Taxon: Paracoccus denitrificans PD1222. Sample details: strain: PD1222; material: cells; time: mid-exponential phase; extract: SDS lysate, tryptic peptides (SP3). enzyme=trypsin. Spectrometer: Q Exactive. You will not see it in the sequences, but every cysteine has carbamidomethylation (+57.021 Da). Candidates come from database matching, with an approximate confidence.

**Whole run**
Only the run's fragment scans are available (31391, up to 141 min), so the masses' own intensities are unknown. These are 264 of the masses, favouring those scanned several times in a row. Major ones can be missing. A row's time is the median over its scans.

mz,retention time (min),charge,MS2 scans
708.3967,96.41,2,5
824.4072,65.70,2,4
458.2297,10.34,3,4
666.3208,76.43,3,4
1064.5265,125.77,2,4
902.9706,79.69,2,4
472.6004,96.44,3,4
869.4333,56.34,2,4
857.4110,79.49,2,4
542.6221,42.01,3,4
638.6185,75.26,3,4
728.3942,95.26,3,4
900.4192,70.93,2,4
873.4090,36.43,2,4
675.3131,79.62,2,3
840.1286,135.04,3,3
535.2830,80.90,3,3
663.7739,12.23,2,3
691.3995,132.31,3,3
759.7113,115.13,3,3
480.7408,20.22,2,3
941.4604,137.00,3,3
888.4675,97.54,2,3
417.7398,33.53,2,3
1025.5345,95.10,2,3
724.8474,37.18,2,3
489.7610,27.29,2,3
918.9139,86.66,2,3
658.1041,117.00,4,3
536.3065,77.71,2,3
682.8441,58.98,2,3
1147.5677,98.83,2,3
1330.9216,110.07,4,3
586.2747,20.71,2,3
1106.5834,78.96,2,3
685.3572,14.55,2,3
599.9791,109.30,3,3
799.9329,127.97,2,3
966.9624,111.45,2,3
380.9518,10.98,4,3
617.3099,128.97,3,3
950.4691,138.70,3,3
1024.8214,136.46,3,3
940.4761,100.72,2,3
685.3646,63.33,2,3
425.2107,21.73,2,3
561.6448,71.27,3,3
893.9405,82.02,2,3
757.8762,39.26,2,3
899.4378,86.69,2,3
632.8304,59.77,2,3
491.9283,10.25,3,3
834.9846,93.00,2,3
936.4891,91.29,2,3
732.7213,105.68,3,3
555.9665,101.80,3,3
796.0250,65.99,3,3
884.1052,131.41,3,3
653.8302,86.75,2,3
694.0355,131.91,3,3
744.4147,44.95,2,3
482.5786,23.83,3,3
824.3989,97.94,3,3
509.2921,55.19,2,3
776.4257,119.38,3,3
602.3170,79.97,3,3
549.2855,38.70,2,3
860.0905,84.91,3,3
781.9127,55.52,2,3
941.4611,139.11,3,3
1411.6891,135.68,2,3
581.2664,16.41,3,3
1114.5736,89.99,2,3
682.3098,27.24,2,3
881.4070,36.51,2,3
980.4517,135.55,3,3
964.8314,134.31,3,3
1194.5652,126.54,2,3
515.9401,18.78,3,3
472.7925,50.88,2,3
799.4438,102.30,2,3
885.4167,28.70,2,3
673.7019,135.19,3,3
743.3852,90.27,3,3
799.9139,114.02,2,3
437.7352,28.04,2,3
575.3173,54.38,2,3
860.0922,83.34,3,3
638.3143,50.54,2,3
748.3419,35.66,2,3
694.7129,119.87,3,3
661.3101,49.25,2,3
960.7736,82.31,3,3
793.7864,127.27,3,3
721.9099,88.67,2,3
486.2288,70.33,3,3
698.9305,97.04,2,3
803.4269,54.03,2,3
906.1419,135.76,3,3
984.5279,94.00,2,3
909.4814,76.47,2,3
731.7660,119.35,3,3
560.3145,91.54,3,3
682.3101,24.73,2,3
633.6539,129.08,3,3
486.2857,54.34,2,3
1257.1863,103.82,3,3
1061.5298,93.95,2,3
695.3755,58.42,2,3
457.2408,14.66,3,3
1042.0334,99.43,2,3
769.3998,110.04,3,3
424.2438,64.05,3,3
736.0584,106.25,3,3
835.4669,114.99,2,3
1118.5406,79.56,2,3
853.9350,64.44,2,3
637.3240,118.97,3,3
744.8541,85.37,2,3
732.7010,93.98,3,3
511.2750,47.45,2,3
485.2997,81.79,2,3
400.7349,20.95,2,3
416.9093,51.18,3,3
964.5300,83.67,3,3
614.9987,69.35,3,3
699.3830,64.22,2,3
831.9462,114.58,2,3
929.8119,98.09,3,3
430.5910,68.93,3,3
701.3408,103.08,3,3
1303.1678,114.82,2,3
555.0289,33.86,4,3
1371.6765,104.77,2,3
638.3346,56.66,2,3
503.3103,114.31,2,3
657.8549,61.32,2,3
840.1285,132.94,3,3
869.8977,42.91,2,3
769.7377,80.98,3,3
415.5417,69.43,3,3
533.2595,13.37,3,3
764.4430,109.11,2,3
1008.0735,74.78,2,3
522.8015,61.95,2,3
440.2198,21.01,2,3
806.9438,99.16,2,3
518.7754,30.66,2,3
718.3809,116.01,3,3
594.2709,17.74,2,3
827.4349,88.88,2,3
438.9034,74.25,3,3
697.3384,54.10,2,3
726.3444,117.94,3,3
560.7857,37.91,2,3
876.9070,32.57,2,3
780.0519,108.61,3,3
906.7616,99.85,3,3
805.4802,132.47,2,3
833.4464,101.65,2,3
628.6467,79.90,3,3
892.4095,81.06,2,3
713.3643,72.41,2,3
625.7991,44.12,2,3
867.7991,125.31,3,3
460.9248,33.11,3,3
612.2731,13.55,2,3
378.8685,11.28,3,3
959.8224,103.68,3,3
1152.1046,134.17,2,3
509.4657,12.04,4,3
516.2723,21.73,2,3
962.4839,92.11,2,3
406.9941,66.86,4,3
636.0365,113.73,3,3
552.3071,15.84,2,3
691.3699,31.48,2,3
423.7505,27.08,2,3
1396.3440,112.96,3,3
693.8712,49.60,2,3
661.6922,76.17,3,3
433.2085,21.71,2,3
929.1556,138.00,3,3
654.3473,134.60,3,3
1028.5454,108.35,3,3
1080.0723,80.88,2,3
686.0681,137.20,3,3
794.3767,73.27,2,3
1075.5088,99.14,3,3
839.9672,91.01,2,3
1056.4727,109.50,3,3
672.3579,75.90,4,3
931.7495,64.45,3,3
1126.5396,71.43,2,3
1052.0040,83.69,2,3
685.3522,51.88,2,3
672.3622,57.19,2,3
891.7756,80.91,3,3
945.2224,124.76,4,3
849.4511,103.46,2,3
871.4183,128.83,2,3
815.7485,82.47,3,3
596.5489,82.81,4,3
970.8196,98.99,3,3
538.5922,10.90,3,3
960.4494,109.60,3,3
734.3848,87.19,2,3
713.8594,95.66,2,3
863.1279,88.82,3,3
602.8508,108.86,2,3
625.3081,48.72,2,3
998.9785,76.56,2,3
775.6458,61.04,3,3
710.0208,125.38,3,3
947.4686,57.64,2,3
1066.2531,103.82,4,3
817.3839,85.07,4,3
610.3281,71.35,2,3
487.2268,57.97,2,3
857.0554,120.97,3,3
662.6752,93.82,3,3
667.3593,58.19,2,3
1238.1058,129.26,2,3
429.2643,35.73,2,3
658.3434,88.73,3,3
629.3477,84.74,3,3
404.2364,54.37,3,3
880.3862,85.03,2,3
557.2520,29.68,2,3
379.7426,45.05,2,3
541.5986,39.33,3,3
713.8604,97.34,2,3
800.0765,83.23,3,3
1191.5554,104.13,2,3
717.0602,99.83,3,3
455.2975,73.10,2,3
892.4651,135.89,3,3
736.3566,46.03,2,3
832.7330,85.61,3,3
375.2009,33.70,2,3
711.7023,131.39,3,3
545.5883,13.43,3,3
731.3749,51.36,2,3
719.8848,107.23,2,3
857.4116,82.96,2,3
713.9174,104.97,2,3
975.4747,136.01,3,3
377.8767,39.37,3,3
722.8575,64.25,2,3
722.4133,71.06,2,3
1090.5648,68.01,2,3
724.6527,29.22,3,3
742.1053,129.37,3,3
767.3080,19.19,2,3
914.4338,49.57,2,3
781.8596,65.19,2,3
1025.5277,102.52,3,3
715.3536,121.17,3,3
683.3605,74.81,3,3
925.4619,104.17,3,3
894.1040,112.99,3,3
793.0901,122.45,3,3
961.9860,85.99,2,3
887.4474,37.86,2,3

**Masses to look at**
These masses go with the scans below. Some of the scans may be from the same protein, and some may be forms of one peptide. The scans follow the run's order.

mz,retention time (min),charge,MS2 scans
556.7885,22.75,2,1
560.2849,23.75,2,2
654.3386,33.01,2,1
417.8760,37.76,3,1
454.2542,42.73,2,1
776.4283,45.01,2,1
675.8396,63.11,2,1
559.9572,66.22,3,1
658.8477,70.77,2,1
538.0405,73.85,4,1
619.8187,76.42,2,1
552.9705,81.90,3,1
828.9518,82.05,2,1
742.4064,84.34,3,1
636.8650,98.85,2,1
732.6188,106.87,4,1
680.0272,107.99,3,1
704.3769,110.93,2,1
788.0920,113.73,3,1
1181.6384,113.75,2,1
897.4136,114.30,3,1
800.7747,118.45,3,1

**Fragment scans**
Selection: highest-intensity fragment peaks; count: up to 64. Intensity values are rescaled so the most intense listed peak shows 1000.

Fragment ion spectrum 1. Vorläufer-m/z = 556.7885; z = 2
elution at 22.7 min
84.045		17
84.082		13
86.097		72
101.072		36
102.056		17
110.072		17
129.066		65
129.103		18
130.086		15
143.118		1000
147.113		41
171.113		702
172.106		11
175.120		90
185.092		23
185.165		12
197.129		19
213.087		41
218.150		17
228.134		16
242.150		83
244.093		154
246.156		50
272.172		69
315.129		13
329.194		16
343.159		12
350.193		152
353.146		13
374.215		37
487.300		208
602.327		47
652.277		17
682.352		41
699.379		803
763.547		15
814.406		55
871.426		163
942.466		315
Likeliest peptide: AVAGDPDLQAR
Assignment confidence: 0.99
From: Anti-sigma factor (Pden_4559, A1BAS8)
Peak annotations:
| m/z | ion |
|---|---|
| 175.12 | y1+ |
| 246.16 | y2+ |
| 374.22 | y3+ |
| 487.30 | y4+ |
| 602.33 | y5+ |
| 699.38 | y6+ |
| 350.19 | y6++ |
| 814.41 | y7+ |
| 871.43 | y8+ |
| 942.47 | y9+ |
| 171.11 | b2+ |
| 242.15 | b3+ |
| 682.35 | y6-NH3+ |
| 143.12 | a2+ |
| 129.07 | int AG |
| 185.09 | int DP-CO |
| 213.09 | int DP |
| 228.13 | int VAG |
| 244.09 | int AGD |
| 343.16 | int VAGD |
| 84.05 | imm(Q-NH3) |
| 86.10 | imm(L/I) |
| 101.07 | imm(Q) |

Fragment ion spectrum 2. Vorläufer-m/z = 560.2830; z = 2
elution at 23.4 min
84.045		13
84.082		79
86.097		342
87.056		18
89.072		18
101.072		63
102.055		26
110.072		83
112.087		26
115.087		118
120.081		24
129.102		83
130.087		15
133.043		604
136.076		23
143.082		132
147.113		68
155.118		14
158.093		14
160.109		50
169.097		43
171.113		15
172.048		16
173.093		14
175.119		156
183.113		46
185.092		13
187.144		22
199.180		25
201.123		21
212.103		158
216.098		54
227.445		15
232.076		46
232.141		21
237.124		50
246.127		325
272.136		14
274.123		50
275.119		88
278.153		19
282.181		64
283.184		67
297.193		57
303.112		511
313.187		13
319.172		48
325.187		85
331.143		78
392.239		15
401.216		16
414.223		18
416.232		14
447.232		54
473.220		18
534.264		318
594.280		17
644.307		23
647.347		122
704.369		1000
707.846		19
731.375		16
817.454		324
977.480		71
Likeliest peptide: AACIGISQSGR
Assignment confidence: 0.99
From: Glutamine--fructose-6-phosphate transaminase (Pden_2476, A1B4W9)
Peak annotations:
| m/z | ion |
|---|---|
| 175.12 | y1+ |
| 232.14 | y2+ |
| 319.17 | y3+ |
| 447.23 | y4+ |
| 534.26 | y5+ |
| 647.35 | y6+ |
| 704.37 | y7+ |
| 817.45 | y8+ |
| 977.48 | y9+ |
| 143.08 | b2+ |
| 303.11 | b3+ |
| 473.22 | b5+ |
| 158.09 | y1-NH3+ |
| 115.09 | a2+ |
| 275.12 | a3+ |
| 171.11 | int IG |
| 183.11 | int IS-H2O |
| 201.12 | int IS |
| 216.10 | int SQ |
| 232.08 | int AC |
| 246.13 | int CI-CO |
| 274.12 | int CI |
| 331.14 | int CIG |
| 84.05 | imm(Q-NH3) |
| 86.10 | imm(L/I) |
| 101.07 | imm(Q) |
| 112.09 | imm(R-NH3) |
| 133.04 | imm(C(cam)) |

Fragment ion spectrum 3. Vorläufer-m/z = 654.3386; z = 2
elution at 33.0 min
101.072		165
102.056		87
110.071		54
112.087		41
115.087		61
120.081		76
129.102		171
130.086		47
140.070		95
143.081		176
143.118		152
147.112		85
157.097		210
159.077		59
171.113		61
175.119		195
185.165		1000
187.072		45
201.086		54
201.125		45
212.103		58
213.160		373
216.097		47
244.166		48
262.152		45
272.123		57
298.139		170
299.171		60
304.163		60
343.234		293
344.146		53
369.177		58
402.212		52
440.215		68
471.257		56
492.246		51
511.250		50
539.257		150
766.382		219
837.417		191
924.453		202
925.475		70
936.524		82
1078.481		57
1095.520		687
Likeliest peptide: VIGNSALNYNSR
Assignment confidence: 0.99
From: Mur ligase, middle domain protein (Pden_2407, A1B4Q1)
Peak annotations:
| m/z | ion |
|---|---|
| 175.12 | y1+ |
| 262.15 | y2+ |
| 539.26 | y4+ |
| 766.38 | y6+ |
| 837.42 | y7+ |
| 924.45 | y8+ |
| 1095.52 | y10+ |
| 213.16 | b2+ |
| 471.26 | b5+ |
| 185.17 | a2+ |
| 143.12 | int IG-CO |
| 159.08 | int SA |
| 171.11 | int IG |
| 299.17 | int ALN |
| 112.09 | imm(R-NH3) |

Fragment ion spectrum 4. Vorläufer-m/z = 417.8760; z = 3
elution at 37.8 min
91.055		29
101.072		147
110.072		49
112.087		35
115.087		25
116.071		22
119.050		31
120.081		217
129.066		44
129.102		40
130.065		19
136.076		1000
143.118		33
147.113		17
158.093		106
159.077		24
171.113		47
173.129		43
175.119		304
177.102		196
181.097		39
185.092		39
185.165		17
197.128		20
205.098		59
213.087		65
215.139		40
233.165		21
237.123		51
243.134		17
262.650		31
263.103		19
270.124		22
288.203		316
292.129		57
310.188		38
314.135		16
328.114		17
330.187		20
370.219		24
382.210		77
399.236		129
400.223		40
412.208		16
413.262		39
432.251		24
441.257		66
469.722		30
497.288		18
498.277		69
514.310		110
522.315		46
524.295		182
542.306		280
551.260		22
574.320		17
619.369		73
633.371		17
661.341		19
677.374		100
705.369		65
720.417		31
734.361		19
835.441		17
Likeliest peptide: GFDPDTPPHLR
Assignment confidence: 0.99
From: Glutamine--fructose-6-phosphate transaminase (Pden_2476, A1B4W9)
Peak annotations:
| m/z | ion |
|---|---|
| 175.12 | y1+ |
| 288.20 | y2+ |
| 522.32 | y4+ |
| 619.37 | y5+ |
| 310.19 | y5++ |
| 720.42 | y6+ |
| 835.44 | y7+ |
| 205.10 | b2+ |
| 158.09 | y1-NH3+ |
| 177.10 | a2+ |
| 292.13 | a3+ |
| 314.14 | int PDT |
| 328.11 | int DPD |
| 110.07 | imm(H) |
| 112.09 | imm(R-NH3) |
| 120.08 | imm(F) |

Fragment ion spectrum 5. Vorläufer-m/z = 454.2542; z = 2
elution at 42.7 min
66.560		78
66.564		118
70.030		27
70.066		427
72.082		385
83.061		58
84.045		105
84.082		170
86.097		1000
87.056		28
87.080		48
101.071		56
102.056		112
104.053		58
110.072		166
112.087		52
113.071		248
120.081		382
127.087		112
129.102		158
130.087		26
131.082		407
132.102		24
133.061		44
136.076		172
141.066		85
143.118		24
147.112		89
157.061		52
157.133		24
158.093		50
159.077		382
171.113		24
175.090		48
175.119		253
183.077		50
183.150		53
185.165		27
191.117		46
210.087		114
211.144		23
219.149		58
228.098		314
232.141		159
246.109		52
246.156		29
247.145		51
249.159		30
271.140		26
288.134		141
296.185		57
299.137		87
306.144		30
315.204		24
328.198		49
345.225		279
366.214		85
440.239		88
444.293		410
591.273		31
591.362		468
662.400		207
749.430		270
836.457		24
Likeliest peptide: ASSAFVLGR
Assignment confidence: 0.99
From: Glutamine--fructose-6-phosphate transaminase (Pden_2476, A1B4W9)
Peak annotations:
| m/z | ion |
|---|---|
| 175.12 | y1+ |
| 232.14 | y2+ |
| 345.23 | y3+ |
| 444.29 | y4+ |
| 591.36 | y5+ |
| 296.19 | y5++ |
| 662.40 | y6+ |
| 749.43 | y7+ |
| 836.46 | y8+ |
| 159.08 | b2+ |
| 246.11 | b3+ |
| 158.09 | y1-NH3+ |
| 328.20 | y3-NH3+ |
| 366.21 | y7-H2O++ |
| 141.07 | b2-H2O+ |
| 228.10 | b3-H2O+ |
| 299.14 | b4-H2O+ |
| 131.08 | a2+ |
| 143.12 | int LG-CO |
| 171.11 | int LG |
| 219.15 | int FV-CO |
| 247.15 | int FV |
| 288.13 | int SAF-H2O |
| 306.14 | int SAF |
| 72.08 | imm(V) |
| 86.10 | imm(L/I) |
| 112.09 | imm(R-NH3) |
| 120.08 | imm(F) |

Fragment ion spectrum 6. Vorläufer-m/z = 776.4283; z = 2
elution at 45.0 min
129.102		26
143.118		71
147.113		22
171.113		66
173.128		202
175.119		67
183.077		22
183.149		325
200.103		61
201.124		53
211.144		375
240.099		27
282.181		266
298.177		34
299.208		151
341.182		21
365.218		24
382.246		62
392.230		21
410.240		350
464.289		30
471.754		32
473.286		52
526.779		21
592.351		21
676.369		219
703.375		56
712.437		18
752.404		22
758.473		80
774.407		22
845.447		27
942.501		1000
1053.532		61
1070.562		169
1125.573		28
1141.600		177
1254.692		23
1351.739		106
Likeliest peptide: TVPLAQPAATEAVQR
Assignment confidence: 0.99
From: Mur ligase, middle domain protein (Pden_2407, A1B4Q1)
Peak annotations:
| m/z | ion |
|---|---|
| 175.12 | y1+ |
| 473.29 | y4+ |
| 703.38 | y6+ |
| 774.41 | y7+ |
| 845.45 | y8+ |
| 942.50 | y9+ |
| 471.75 | y9++ |
| 1070.56 | y10+ |
| 1141.60 | y11+ |
| 1254.69 | y12+ |
| 1351.74 | y13+ |
| 676.37 | y13++ |
| 201.12 | b2+ |
| 298.18 | b3+ |
| 1053.53 | y10-NH3+ |
| 526.78 | y10-H2O++ |
| 464.29 | b5-H2O+ |
| 592.35 | b6-H2O+ |
| 173.13 | a2+ |
| 143.12 | int AV-CO |
| 171.11 | int AV |
| 183.15 | int PL-CO |
| 200.10 | int AQ |
| 211.14 | int PL |
| 282.18 | int PLA |
| 341.18 | int PAAT |
| 410.24 | int PLAQ |

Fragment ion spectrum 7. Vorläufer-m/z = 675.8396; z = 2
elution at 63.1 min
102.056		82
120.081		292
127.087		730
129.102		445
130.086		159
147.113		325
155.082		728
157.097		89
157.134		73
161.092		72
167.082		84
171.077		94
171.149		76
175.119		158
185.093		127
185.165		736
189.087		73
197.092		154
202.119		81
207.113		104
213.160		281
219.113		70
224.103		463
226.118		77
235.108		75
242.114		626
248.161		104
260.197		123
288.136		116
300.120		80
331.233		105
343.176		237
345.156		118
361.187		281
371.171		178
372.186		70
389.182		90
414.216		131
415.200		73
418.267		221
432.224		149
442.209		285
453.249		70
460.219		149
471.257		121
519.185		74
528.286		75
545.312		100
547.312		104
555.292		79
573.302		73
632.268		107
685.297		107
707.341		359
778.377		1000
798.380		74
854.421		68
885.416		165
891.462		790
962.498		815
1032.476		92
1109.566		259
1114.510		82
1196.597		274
Likeliest peptide: GPSFAIACESALK
Assignment confidence: 0.99
From: Glutamine--fructose-6-phosphate transaminase (Pden_2476, A1B4W9)
Peak annotations:
| m/z | ion |
|---|---|
| 147.11 | y1+ |
| 260.20 | y2+ |
| 331.23 | y3+ |
| 418.27 | y4+ |
| 547.31 | y5+ |
| 707.34 | y6+ |
| 778.38 | y7+ |
| 891.46 | y8+ |
| 962.50 | y9+ |
| 1109.57 | y10+ |
| 555.29 | y10++ |
| 1196.60 | y11+ |
| 155.08 | b2+ |
| 242.11 | b3+ |
| 389.18 | b4+ |
| 460.22 | b5+ |
| 573.30 | b6+ |
| 129.10 | y1-H2O+ |
| 130.09 | y1-NH3+ |
| 224.10 | b3-H2O+ |
| 371.17 | b4-H2O+ |
| 442.21 | b5-H2O+ |
| 127.09 | a2+ |
| 361.19 | a4+ |
| 432.22 | a5+ |
| 545.31 | a6+ |
| 157.10 | int PS-CO |
| 167.08 | int PS-H2O |
| 185.09 | int PS |
| 207.11 | int SF-CO |
| 219.11 | int FA |
| 235.11 | int SF |
| 102.06 | imm(E) |
| 120.08 | imm(F) |

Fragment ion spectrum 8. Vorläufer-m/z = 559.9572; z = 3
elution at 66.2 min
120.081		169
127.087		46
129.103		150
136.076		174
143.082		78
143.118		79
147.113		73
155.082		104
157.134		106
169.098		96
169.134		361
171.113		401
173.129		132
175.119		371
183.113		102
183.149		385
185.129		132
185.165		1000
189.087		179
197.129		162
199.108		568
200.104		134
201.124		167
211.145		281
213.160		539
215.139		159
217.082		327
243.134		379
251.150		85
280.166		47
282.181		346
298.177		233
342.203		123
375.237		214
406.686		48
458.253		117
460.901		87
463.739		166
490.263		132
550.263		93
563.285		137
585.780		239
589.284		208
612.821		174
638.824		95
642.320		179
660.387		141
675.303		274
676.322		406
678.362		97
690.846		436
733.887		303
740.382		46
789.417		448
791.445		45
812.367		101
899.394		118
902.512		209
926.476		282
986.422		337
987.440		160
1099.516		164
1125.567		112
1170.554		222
Likeliest peptide: TPVPLALSSHGCPWR
Assignment confidence: 0.99
From: Transcriptional regulator, LysR family (Pden_3396, A1B7H3)
Peak annotations:
| m/z | ion |
|---|---|
| 175.12 | y1+ |
| 458.25 | y3+ |
| 675.30 | y5+ |
| 812.37 | y6+ |
| 406.69 | y6++ |
| 899.39 | y7+ |
| 986.42 | y8+ |
| 1099.52 | y9+ |
| 550.26 | y9++ |
| 1170.55 | y10+ |
| 585.78 | y10++ |
| 642.32 | y11++ |
| 690.85 | y12++ |
| 460.90 | y12+++ |
| 740.38 | y13++ |
| 199.11 | b2+ |
| 298.18 | b3+ |
| 280.17 | b3-H2O+ |
| 171.11 | a2+ |
| 282.18 | int PLA |

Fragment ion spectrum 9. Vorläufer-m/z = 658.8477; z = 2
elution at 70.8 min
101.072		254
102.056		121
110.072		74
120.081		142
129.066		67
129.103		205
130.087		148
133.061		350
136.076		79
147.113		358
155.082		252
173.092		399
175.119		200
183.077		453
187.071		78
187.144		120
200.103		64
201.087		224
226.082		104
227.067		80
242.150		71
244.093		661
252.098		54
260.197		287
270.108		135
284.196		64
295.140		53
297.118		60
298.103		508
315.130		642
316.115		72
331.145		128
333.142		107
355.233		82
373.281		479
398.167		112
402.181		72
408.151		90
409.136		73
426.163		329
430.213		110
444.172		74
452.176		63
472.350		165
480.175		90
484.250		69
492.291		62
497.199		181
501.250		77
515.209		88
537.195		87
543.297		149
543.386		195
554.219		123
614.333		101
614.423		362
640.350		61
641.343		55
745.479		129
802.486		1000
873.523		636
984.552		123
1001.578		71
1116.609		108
Likeliest peptide: EADQAGMAAVLLK
Assignment confidence: 0.99
From: Cytosolic protein (Pden_3484, A1B7R0)
Peak annotations:
| m/z | ion |
|---|---|
| 147.11 | y1+ |
| 260.20 | y2+ |
| 373.28 | y3+ |
| 472.35 | y4+ |
| 543.39 | y5+ |
| 614.42 | y6+ |
| 802.49 | y8+ |
| 873.52 | y9+ |
| 1001.58 | y10+ |
| 1116.61 | y11+ |
| 201.09 | b2+ |
| 316.12 | b3+ |
| 444.17 | b4+ |
| 515.21 | b5+ |
| 129.10 | y1-H2O+ |
| 130.09 | y1-NH3+ |
| 984.55 | y10-NH3+ |
| 183.08 | b2-H2O+ |
| 298.10 | b3-H2O+ |
| 426.16 | b4-H2O+ |
| 497.20 | b5-H2O+ |
| 554.22 | b6-H2O+ |
| 102.06 | a1+ |
| 173.09 | a2+ |
| 129.07 | int AG |
| 187.07 | int AD |
| 200.10 | int QA |
| 242.15 | int AAV |
| 244.09 | int DQ |
| 284.20 | int AVL |
| 315.13 | int ADQ |
| 331.15 | int AGMA |
| 355.23 | int AAVL |
| 101.07 | imm(Q) |

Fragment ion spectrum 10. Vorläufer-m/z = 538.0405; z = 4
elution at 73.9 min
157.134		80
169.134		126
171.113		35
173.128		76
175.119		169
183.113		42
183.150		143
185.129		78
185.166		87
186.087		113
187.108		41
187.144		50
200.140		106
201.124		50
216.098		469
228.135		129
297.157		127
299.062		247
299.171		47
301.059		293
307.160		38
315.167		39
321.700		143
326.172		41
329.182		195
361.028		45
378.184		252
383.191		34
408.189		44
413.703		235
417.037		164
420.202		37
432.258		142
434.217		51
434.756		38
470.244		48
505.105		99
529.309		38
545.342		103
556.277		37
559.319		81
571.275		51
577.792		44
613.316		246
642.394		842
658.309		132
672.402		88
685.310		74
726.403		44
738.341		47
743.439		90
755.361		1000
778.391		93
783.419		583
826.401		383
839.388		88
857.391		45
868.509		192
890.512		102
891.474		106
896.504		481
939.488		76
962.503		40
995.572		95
Likeliest peptide: LMRPDIGLVTNIAPSHMQR
Assignment confidence: 0.99
From: Mur ligase, middle domain protein (Pden_2407, A1B4Q1)
Peak annotations:
| m/z | ion |
|---|---|
| 175.12 | y1+ |
| 434.22 | y3+ |
| 571.28 | y4+ |
| 658.31 | y5+ |
| 755.36 | y6+ |
| 378.18 | y6++ |
| 826.40 | y7+ |
| 413.70 | y7++ |
| 939.49 | y8+ |
| 470.24 | y8++ |
| 577.79 | y10++ |
| 201.12 | b3++ |
| 613.32 | b5+ |
| 307.16 | b5++ |
| 726.40 | b6+ |
| 783.42 | b7+ |
| 896.50 | b8+ |
| 995.57 | b9+ |
| 738.34 | y6-NH3+ |
| 868.51 | a8+ |
| 157.13 | int IA-CO |
| 171.11 | int IG |
| 185.13 | int IA |
| 200.14 | int NI-CO |
| 216.10 | int TN |
| 228.14 | int NI |
| 297.16 | int VTN-H2O |
| 299.17 | int NIA |
| 315.17 | int VTN |
| 326.17 | int PDI |
| 329.18 | int TNI |
| 383.19 | int PDIG |

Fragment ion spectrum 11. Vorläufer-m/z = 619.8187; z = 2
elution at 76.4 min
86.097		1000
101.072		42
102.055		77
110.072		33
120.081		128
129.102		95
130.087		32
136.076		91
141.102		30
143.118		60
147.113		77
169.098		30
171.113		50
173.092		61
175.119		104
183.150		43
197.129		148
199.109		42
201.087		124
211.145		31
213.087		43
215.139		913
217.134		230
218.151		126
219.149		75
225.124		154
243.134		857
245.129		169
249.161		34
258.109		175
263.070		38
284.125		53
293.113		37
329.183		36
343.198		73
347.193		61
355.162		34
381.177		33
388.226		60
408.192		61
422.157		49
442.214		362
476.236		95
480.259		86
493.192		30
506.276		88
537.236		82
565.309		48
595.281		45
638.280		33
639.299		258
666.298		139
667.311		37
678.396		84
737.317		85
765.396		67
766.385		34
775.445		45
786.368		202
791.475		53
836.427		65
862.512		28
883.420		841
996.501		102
Likeliest peptide: ELLPFYEEAK
Assignment confidence: 0.99
From: Cytosolic protein (Pden_3484, A1B7R0)
Peak annotations:
| m/z | ion |
|---|---|
| 147.11 | y1+ |
| 218.15 | y2+ |
| 347.19 | y3+ |
| 476.24 | y4+ |
| 639.30 | y5+ |
| 786.37 | y6+ |
| 883.42 | y7+ |
| 442.21 | y7++ |
| 996.50 | y8+ |
| 243.13 | b2+ |
| 129.10 | y1-H2O+ |
| 130.09 | y1-NH3+ |
| 329.18 | y3-H2O+ |
| 225.12 | b2-H2O+ |
| 102.06 | a1+ |
| 215.14 | a2+ |
| 183.15 | int LP-CO |
| 211.15 | int LP |
| 217.13 | int PF-CO |
| 245.13 | int PF |
| 293.11 | int YE |
| 408.19 | int PFY |
| 422.16 | int YEE |
| 493.19 | int YEEA |
| 537.24 | int PFYE |
| 737.32 | int PFYEEA |
| 86.10 | imm(L/I) |
| 120.08 | imm(F) |
| 136.08 | imm(Y) |
Probably co-isolated: AEGLPAPDAAQAVADAYAR/3 at m/z 619.64, with y1+ 175.12, b2+ 201.09, b3+ 258.11, y4+ 480.26, y5+ 595.28, y8+ 836.43

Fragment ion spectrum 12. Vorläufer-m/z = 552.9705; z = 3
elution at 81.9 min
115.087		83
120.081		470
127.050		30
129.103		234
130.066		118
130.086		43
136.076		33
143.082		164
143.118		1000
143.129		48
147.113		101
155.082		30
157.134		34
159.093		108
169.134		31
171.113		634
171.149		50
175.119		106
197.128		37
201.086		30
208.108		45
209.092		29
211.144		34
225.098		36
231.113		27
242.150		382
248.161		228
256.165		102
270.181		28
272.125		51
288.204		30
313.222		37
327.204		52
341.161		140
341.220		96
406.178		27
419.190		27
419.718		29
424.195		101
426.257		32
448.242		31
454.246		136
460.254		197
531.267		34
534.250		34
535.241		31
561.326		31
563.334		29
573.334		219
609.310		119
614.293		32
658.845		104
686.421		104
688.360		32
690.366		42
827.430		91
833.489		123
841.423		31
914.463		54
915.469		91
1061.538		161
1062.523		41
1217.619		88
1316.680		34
Likeliest peptide: GIAVVGVFSHEIAETK
Assignment confidence: 0.99
From: ATP-dependent Clp protease adapter protein ClpS (clpS, A1B2V9)
Peak annotations:
| m/z | ion |
|---|---|
| 147.11 | y1+ |
| 248.16 | y2+ |
| 448.24 | y4+ |
| 561.33 | y5+ |
| 690.37 | y6+ |
| 827.43 | y7+ |
| 914.46 | y8+ |
| 1061.54 | y9+ |
| 531.27 | y9++ |
| 1217.62 | y11+ |
| 609.31 | y11++ |
| 1316.68 | y12+ |
| 658.85 | y12++ |
| 171.11 | b2+ |
| 242.15 | b3+ |
| 341.22 | b4+ |
| 129.10 | y1-H2O+ |
| 130.09 | y1-NH3+ |
| 143.12 | a2+ |
| 313.22 | a4+ |
| 201.09 | int AE |
| 225.10 | int SH |
| 256.17 | int VVG |
| 270.18 | int AVV |
| 327.20 | int AVVG |
| 120.08 | imm(F) |
Probably co-isolated: AAEFLIGDRL/2 at m/z 552.81, with b2+ 143.08, b3+ 272.13, y2+ 288.20, y4+ 460.25, y5+ 573.33, y6+ 686.42, y7+ 833.49

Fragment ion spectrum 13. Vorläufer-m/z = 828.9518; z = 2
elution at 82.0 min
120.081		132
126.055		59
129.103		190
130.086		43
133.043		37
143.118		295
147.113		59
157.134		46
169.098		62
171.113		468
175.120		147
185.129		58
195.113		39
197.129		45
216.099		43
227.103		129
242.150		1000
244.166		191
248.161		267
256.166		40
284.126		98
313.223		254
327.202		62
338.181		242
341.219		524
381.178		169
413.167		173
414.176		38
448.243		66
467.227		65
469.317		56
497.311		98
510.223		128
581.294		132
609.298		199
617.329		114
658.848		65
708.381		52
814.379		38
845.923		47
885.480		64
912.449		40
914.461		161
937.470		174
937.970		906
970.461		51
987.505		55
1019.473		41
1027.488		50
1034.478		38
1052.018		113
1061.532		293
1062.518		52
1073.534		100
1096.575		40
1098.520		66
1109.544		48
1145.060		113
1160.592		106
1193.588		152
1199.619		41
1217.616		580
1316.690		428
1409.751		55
Same neutral mass as scan 12, in a different charge state and at about the same time. Recurring here: that scan's y1+, y2+, y4+, y8+, y9+, y11+, y12+ and y12++.
Likeliest peptide: GIAVVGVFSHEIAETK
Assignment confidence: 0.99
From: ATP-dependent Clp protease adapter protein ClpS (clpS, A1B2V9)
Peak annotations:
| m/z | ion |
|---|---|
| 147.11 | y1+ |
| 248.16 | y2+ |
| 448.24 | y4+ |
| 914.46 | y8+ |
| 1061.53 | y9+ |
| 1160.59 | y10+ |
| 1217.62 | y11+ |
| 1316.69 | y12+ |
| 658.85 | y12++ |
| 708.38 | y13++ |
| 171.11 | b2+ |
| 242.15 | b3+ |
| 341.22 | b4+ |
| 497.31 | b6+ |
| 1096.58 | b11+ |
| 1409.75 | b14+ |
| 129.10 | y1-H2O+ |
| 130.09 | y1-NH3+ |
| 1199.62 | y11-H2O+ |
| 143.12 | a2+ |
| 313.22 | a4+ |
| 469.32 | a6+ |
| 157.13 | int IA-CO |
| 185.13 | int IA |
| 256.17 | int VVG |
| 327.20 | int AVVG |
| 467.23 | int SHEI |
| 120.08 | imm(F) |

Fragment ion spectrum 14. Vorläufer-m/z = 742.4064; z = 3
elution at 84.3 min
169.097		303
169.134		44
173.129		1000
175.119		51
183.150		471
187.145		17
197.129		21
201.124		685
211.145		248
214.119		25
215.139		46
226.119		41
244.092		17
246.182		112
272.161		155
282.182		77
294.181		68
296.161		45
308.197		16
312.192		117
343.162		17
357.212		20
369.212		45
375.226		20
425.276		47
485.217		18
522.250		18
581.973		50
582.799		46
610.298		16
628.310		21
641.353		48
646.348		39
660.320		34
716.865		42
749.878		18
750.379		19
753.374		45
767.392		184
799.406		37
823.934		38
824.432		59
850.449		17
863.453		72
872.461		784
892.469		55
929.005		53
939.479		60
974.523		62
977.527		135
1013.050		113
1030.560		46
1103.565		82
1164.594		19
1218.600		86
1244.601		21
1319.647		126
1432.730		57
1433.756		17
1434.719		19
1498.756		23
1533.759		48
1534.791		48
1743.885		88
Likeliest peptide: TVAPIPLTLTDETGAVRDEVK
Assignment confidence: 0.99
From: Cytosolic protein (Pden_3484, A1B7R0)
Peak annotations:
| m/z | ion |
|---|---|
| 246.18 | y2+ |
| 375.23 | y3+ |
| 646.35 | y5+ |
| 974.52 | y9+ |
| 1103.57 | y10+ |
| 1218.60 | y11+ |
| 1319.65 | y12+ |
| 660.32 | y12++ |
| 1432.73 | y13+ |
| 716.87 | y13++ |
| 1533.76 | y14+ |
| 767.39 | y14++ |
| 823.93 | y15++ |
| 872.46 | y16++ |
| 929.01 | y17++ |
| 977.53 | y18++ |
| 1013.05 | y19++ |
| 201.12 | b2+ |
| 272.16 | b3+ |
| 369.21 | b4+ |
| 357.21 | y3-H2O+ |
| 863.45 | y16-H2O++ |
| 173.13 | a2+ |
| 169.10 | int AP |
| 183.15 | int PI-CO |
| 187.15 | int LT-CO |
| 197.13 | int LT-H2O |
| 211.15 | int PI |
| 215.14 | int LT |
| 282.18 | int API |
| 294.18 | int PLT-H2O |
| 308.20 | int PIP |
| 312.19 | int PLT |
| 425.28 | int IPLT |
| 641.35 | int PLTLTD |
| 824.43 | y15++ iso1 |

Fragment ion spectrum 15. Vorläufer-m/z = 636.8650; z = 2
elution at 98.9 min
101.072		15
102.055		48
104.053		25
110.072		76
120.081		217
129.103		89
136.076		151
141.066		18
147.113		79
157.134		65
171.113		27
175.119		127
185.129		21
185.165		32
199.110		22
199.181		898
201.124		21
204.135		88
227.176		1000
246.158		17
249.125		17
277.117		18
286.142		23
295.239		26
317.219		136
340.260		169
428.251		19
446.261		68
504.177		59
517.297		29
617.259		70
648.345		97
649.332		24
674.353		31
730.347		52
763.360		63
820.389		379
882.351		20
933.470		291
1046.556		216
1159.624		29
Likeliest peptide: ILILGDMAELGK
Assignment confidence: 0.99
From: Mur ligase, middle domain protein (Pden_2407, A1B4Q1)
Peak annotations:
| m/z | ion |
|---|---|
| 147.11 | y1+ |
| 204.14 | y2+ |
| 317.22 | y3+ |
| 446.26 | y4+ |
| 517.30 | y5+ |
| 648.35 | y6+ |
| 763.36 | y7+ |
| 820.39 | y8+ |
| 933.47 | y9+ |
| 1046.56 | y10+ |
| 227.18 | b2+ |
| 340.26 | b3+ |
| 129.10 | y1-H2O+ |
| 428.25 | y4-H2O+ |
| 199.18 | a2+ |
| 171.11 | int LG |
| 286.14 | int LGD |
| 102.06 | imm(E) |
| 104.05 | imm(M) |

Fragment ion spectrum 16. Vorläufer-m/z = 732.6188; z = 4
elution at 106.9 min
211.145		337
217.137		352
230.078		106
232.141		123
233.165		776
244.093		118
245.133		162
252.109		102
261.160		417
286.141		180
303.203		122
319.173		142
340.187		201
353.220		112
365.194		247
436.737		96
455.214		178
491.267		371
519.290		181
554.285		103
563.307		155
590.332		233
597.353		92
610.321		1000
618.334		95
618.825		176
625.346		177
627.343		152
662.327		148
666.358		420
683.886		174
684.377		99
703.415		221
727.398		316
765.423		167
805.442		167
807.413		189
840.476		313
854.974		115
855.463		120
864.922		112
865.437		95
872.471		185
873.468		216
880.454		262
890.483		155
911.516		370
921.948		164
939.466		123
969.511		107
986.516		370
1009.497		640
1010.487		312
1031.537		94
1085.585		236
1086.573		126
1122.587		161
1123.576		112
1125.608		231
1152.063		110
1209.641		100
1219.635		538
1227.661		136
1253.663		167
Likeliest peptide: LFLNHPTYVNDCSLQDVAHLVGMGVK
Assignment confidence: 0.99
From: Cytosolic protein (Pden_3484, A1B7R0)
Peak annotations:
| m/z | ion |
|---|---|
| 303.20 | y3+ |
| 491.27 | y5+ |
| 590.33 | y6+ |
| 703.42 | y7+ |
| 840.48 | y8+ |
| 911.52 | y9+ |
| 1125.61 | y11+ |
| 563.31 | y11++ |
| 1253.66 | y12+ |
| 627.34 | y12++ |
| 683.89 | y13++ |
| 727.40 | y14++ |
| 807.41 | y15++ |
| 864.92 | y16++ |
| 921.95 | y17++ |
| 1152.06 | y21++ |
| 261.16 | b2+ |
| 625.35 | b5+ |
| 986.52 | b8+ |
| 1085.59 | b9+ |
| 618.33 | y12-H2O++ |
| 618.83 | y12-NH3++ |
| 805.44 | b7-H2O+ |
| 233.17 | a2+ |
| 597.35 | a5+ |
| 230.08 | int ND |
| 244.09 | int QD |
| 252.11 | int NH |
| 286.14 | int DVA |
| 365.19 | int LNH |

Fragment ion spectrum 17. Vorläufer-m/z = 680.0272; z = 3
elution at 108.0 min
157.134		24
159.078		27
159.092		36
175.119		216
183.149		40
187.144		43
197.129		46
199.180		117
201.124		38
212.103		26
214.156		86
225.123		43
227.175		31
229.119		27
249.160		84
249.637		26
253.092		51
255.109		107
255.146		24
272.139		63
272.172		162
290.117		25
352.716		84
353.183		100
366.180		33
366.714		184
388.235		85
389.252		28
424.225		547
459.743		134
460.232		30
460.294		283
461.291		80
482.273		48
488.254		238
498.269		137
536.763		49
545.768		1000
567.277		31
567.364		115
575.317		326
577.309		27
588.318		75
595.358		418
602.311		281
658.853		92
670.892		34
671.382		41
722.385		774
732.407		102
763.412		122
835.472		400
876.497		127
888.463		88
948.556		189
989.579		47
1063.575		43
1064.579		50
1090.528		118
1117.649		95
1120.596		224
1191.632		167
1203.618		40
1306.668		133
Likeliest peptide: DRPILHDAGDLLFDALTR
Assignment confidence: 0.99
From: Mur ligase, middle domain protein (Pden_2407, A1B4Q1)
Peak annotations:
| m/z | ion |
|---|---|
| 175.12 | y1+ |
| 389.25 | y3+ |
| 460.29 | y4+ |
| 575.32 | y5+ |
| 722.39 | y6+ |
| 835.47 | y7+ |
| 948.56 | y8+ |
| 1063.58 | y9+ |
| 1120.60 | y10+ |
| 1191.63 | y11+ |
| 1306.67 | y12+ |
| 272.14 | b2+ |
| 482.27 | b4+ |
| 595.36 | b5+ |
| 732.41 | b6+ |
| 366.71 | b6++ |
| 424.23 | b7++ |
| 459.74 | b8++ |
| 488.25 | b9++ |
| 1090.53 | b10+ |
| 545.77 | b10++ |
| 1203.62 | b11+ |
| 602.31 | b11++ |
| 658.85 | b12++ |
| 353.18 | y6-NH3++ |
| 255.11 | b2-NH3+ |
| 536.76 | b10-H2O++ |
| 567.36 | a5+ |
| 199.18 | int IL-CO |
| 201.12 | int DL-CO |
| 227.18 | int IL |
| 229.12 | int DL |
| 253.09 | int HD |
| 366.18 | int LHD |
| 461.29 | int PILH |
| 1064.58 | y9+ iso1 |

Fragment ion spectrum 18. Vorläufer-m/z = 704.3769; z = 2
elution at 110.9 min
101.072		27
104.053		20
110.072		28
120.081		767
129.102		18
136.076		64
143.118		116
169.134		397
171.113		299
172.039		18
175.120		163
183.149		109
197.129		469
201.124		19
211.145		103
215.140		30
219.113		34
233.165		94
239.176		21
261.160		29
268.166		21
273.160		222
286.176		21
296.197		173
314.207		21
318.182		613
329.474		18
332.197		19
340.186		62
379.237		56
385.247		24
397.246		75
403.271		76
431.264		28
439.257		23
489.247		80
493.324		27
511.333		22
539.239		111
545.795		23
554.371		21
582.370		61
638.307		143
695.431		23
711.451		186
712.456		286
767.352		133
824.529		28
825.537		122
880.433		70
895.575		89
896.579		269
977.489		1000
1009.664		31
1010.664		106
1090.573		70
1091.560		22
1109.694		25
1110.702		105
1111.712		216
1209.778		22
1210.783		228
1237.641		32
Likeliest peptide: VAFLPLEVGFCR
Assignment confidence: 0.99
From: Mur ligase, middle domain protein (Pden_2407, A1B4Q1)
Peak annotations:
| m/z | ion |
|---|---|
| 175.12 | y1+ |
| 539.24 | y4+ |
| 638.31 | y5+ |
| 767.35 | y6+ |
| 880.43 | y7+ |
| 977.49 | y8+ |
| 489.25 | y8++ |
| 1090.57 | y9+ |
| 545.80 | y9++ |
| 1237.64 | y10+ |
| 171.11 | b2+ |
| 318.18 | b3+ |
| 431.26 | b4+ |
| 143.12 | a2+ |
| 403.27 | a4+ |
| 183.15 | int LP-CO |
| 211.15 | int LP |
| 219.11 | int AF |
| 233.17 | int FL-CO |
| 261.16 | int FL |
| 332.20 | int AFL |
| 340.19 | int PLE |
| 439.26 | int PLEV |
| 120.08 | imm(F) |

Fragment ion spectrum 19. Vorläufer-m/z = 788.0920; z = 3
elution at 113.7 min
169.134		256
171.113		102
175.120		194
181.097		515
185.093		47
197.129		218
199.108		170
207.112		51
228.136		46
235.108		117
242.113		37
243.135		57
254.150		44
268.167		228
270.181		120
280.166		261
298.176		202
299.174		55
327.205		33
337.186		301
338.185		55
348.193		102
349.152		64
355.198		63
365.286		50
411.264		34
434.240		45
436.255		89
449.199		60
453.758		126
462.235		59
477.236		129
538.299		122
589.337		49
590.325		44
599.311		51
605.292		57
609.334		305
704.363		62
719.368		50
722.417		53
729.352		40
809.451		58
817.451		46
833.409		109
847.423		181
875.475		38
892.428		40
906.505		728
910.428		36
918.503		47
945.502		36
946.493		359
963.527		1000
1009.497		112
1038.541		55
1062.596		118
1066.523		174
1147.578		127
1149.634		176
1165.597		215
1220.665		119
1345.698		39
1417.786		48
Likeliest peptide: YAIELEAGVPVASVGPSIASIYR
Assignment confidence: 0.99
From: Glutamine--fructose-6-phosphate transaminase (Pden_2476, A1B4W9)
Peak annotations:
| m/z | ion |
|---|---|
| 175.12 | y1+ |
| 338.19 | y2+ |
| 538.30 | y4+ |
| 609.33 | y5+ |
| 722.42 | y6+ |
| 809.45 | y7+ |
| 906.51 | y8+ |
| 453.76 | y8++ |
| 963.53 | y9+ |
| 1062.60 | y10+ |
| 1149.63 | y11+ |
| 1220.67 | y12+ |
| 235.11 | b2+ |
| 348.19 | b3+ |
| 477.24 | b4+ |
| 590.33 | b5+ |
| 719.37 | b6+ |
| 847.42 | b8+ |
| 946.49 | b9+ |
| 434.24 | y3-NH3+ |
| 207.11 | a2+ |
| 169.13 | int VP-CO |
| 171.11 | int VA |
| 185.09 | int PS |
| 197.13 | int VP |
| 228.14 | int AGV |
| 242.11 | int GPS |
| 243.14 | int IE |
| 254.15 | int GVP |
| 268.17 | int PVA |
| 280.17 | int PSI-H2O |
| 298.18 | int PSI |
| 355.20 | int PVAS |

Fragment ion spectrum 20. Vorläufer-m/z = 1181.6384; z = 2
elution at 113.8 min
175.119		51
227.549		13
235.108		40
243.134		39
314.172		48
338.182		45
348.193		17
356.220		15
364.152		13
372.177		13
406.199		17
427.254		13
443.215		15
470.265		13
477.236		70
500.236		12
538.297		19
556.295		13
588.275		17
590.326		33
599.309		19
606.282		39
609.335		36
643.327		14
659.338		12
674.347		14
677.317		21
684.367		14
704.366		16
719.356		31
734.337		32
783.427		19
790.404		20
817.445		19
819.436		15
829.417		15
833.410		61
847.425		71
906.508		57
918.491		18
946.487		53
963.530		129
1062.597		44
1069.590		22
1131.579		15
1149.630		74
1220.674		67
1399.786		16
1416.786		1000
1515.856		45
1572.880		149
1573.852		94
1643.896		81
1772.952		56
The same neutral mass as scan 19, in a different charge state and at about the same time. The peaks in common include that scan's y2+, y4+, y5+, y8+, y9+, y10+, y11+ and y12+.
Likeliest peptide: YAIELEAGVPVASVGPSIASIYR
Assignment confidence: 0.99
From: Glutamine--fructose-6-phosphate transaminase (Pden_2476, A1B4W9)
Peak annotations:
| m/z | ion |
|---|---|
| 175.12 | y1+ |
| 338.18 | y2+ |
| 538.30 | y4+ |
| 609.34 | y5+ |
| 906.51 | y8+ |
| 963.53 | y9+ |
| 1062.60 | y10+ |
| 1149.63 | y11+ |
| 1220.67 | y12+ |
| 1416.79 | y14+ |
| 1515.86 | y15+ |
| 1572.88 | y16+ |
| 1643.90 | y17+ |
| 1772.95 | y18+ |
| 235.11 | b2+ |
| 348.19 | b3+ |
| 477.24 | b4+ |
| 590.33 | b5+ |
| 719.36 | b6+ |
| 790.40 | b7+ |
| 847.43 | b8+ |
| 946.49 | b9+ |
| 829.42 | b8-H2O+ |
| 918.49 | a9+ |
| 243.13 | int IE |
| 314.17 | int AIE |
| 356.22 | int IEL |
| 372.18 | int ELE |
| 427.25 | int AIEL |
| 443.22 | int ELEA |

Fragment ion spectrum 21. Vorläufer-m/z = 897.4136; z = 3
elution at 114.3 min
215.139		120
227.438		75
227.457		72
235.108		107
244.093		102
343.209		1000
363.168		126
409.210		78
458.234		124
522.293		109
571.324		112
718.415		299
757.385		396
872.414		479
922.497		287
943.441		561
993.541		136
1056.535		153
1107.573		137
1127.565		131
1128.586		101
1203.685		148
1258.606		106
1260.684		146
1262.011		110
Likeliest peptide: DKDGAMQIDDETLMALADGELDPAR
Assignment confidence: 0.90
From: Anti-sigma factor (Pden_4559, A1BAS8)
Peak annotations:
| m/z | ion |
|---|---|
| 343.21 | y3+ |
| 458.23 | y4+ |
| 571.32 | y5+ |
| 757.39 | y7+ |
| 872.41 | y8+ |
| 943.44 | y9+ |
| 1056.54 | y10+ |
| 1127.57 | y11+ |
| 1258.61 | y12+ |
| 235.11 | b5-H2O++ |
| 215.14 | int TL |
| 244.09 | int DGA |

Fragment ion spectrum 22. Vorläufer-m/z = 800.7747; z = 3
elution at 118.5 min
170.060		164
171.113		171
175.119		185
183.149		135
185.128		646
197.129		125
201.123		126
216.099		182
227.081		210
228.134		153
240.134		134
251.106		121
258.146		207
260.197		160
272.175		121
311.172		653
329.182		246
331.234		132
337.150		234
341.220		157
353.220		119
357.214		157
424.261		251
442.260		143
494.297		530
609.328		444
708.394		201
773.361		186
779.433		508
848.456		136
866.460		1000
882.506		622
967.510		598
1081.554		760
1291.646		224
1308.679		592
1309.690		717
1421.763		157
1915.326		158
Likeliest peptide: AIGSIVLNNPLGGLNTSAVDYALK
Assignment confidence: 0.99
From: Cytosolic protein (Pden_3484, A1B7R0)
Peak annotations:
| m/z | ion |
|---|---|
| 260.20 | y2+ |
| 331.23 | y3+ |
| 494.30 | y4+ |
| 609.33 | y5+ |
| 708.39 | y6+ |
| 779.43 | y7+ |
| 866.46 | y8+ |
| 967.51 | y9+ |
| 1081.55 | y10+ |
| 1308.68 | y13+ |
| 1421.76 | y14+ |
| 185.13 | b2+ |
| 329.18 | b4+ |
| 882.51 | b9+ |
| 848.46 | y8-H2O+ |
| 1291.65 | y13-NH3+ |
| 311.17 | b4-H2O+ |
| 424.26 | b5-H2O+ |
| 171.11 | int IG |
| 201.12 | int SI |
| 216.10 | int NT |
| 228.13 | int LN |
| 240.13 | int IGS-H2O |
| 258.15 | int IGS |
| 341.22 | int LGGL |
| 357.21 | int GSIV |
| 1309.69 | y13+ iso1 |

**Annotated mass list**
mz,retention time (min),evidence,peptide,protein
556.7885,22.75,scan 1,AVAGDPDLQAR,Anti-sigma factor (A1BAS8)
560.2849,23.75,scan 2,AACIGISQSGR,Glutamine--fructose-6-phosphate transaminase (A1B4W9)
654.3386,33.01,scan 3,VIGNSALNYNSR,"Mur ligase, middle domain protein (A1B4Q1)"
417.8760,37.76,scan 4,GFDPDTPPHLR,Glutamine--fructose-6-phosphate transaminase (A1B4W9)
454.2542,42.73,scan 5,ASSAFVLGR,Glutamine--fructose-6-phosphate transaminase (A1B4W9)
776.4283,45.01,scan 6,TVPLAQPAATEAVQR,"Mur ligase, middle domain protein (A1B4Q1)"
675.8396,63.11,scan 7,GPSFAIACESALK,Glutamine--fructose-6-phosphate transaminase (A1B4W9)
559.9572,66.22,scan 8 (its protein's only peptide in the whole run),TPVPLALSSHGCPWR,"Transcriptional regulator, LysR family (A1B7H3) (rests on one peptide)"
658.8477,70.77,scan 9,EADQAGMAAVLLK,Cytosolic protein (A1B7R0)
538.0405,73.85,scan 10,LMRPDIGLVTNIAPSHMQR,"Mur ligase, middle domain protein (A1B4Q1)"
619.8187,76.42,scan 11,ELLPFYEEAK,Cytosolic protein (A1B7R0)
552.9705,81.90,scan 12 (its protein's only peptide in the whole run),GIAVVGVFSHEIAETK,clpS (rests on one peptide)
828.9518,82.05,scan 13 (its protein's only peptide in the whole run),GIAVVGVFSHEIAETK,clpS (rests on one peptide)
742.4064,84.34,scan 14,TVAPIPLTLTDETGAVRDEVK,Cytosolic protein (A1B7R0)
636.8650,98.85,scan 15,ILILGDMAELGK,"Mur ligase, middle domain protein (A1B4Q1)"
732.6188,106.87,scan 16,LFLNHPTYVNDCSLQDVAHLVGMGVK,Cytosolic protein (A1B7R0)
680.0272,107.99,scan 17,DRPILHDAGDLLFDALTR,"Mur ligase, middle domain protein (A1B4Q1)"
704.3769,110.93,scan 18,VAFLPLEVGFCR,"Mur ligase, middle domain protein (A1B4Q1)"
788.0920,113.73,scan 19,YAIELEAGVPVASVGPSIASIYR,Glutamine--fructose-6-phosphate transaminase (A1B4W9)
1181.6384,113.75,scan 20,YAIELEAGVPVASVGPSIASIYR,Glutamine--fructose-6-phosphate transaminase (A1B4W9)
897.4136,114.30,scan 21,DKDGAMQIDDETLMALADGELDPAR,Anti-sigma factor (A1BAS8)
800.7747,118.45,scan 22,AIGSIVLNNPLGGLNTSAVDYALK,Cytosolic protein (A1B7R0)

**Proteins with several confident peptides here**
- Scans 1 and 21: 2 peptides of Anti-sigma factor (Pden_4559, A1BAS8). These scans cover residues 12-36 and 43-53 of its 242 residues.
- Scans 2, 4, 5, 7, 19 and 20: 5 peptides of Glutamine--fructose-6-phosphate transaminase (Pden_2476, A1B4W9). These scans cover residues 60-82, 90-100, 202-223 and 325-335 of its 341 residues.
- Scans 3, 6, 10, 15, 17 and 18: 6 peptides of Mur ligase, middle domain protein (Pden_2407, A1B4Q1). These scans cover residues 246-263, 283-309, 685-696, 732-750 and 920-931 of its 1020 residues.
- Scans 9, 11, 14, 16 and 22: 5 peptides of Cytosolic protein (Pden_3484, A1B7R0). These scans cover residues 39-51, 74-97, 132-152, 174-183 and 190-215 of its 299 residues.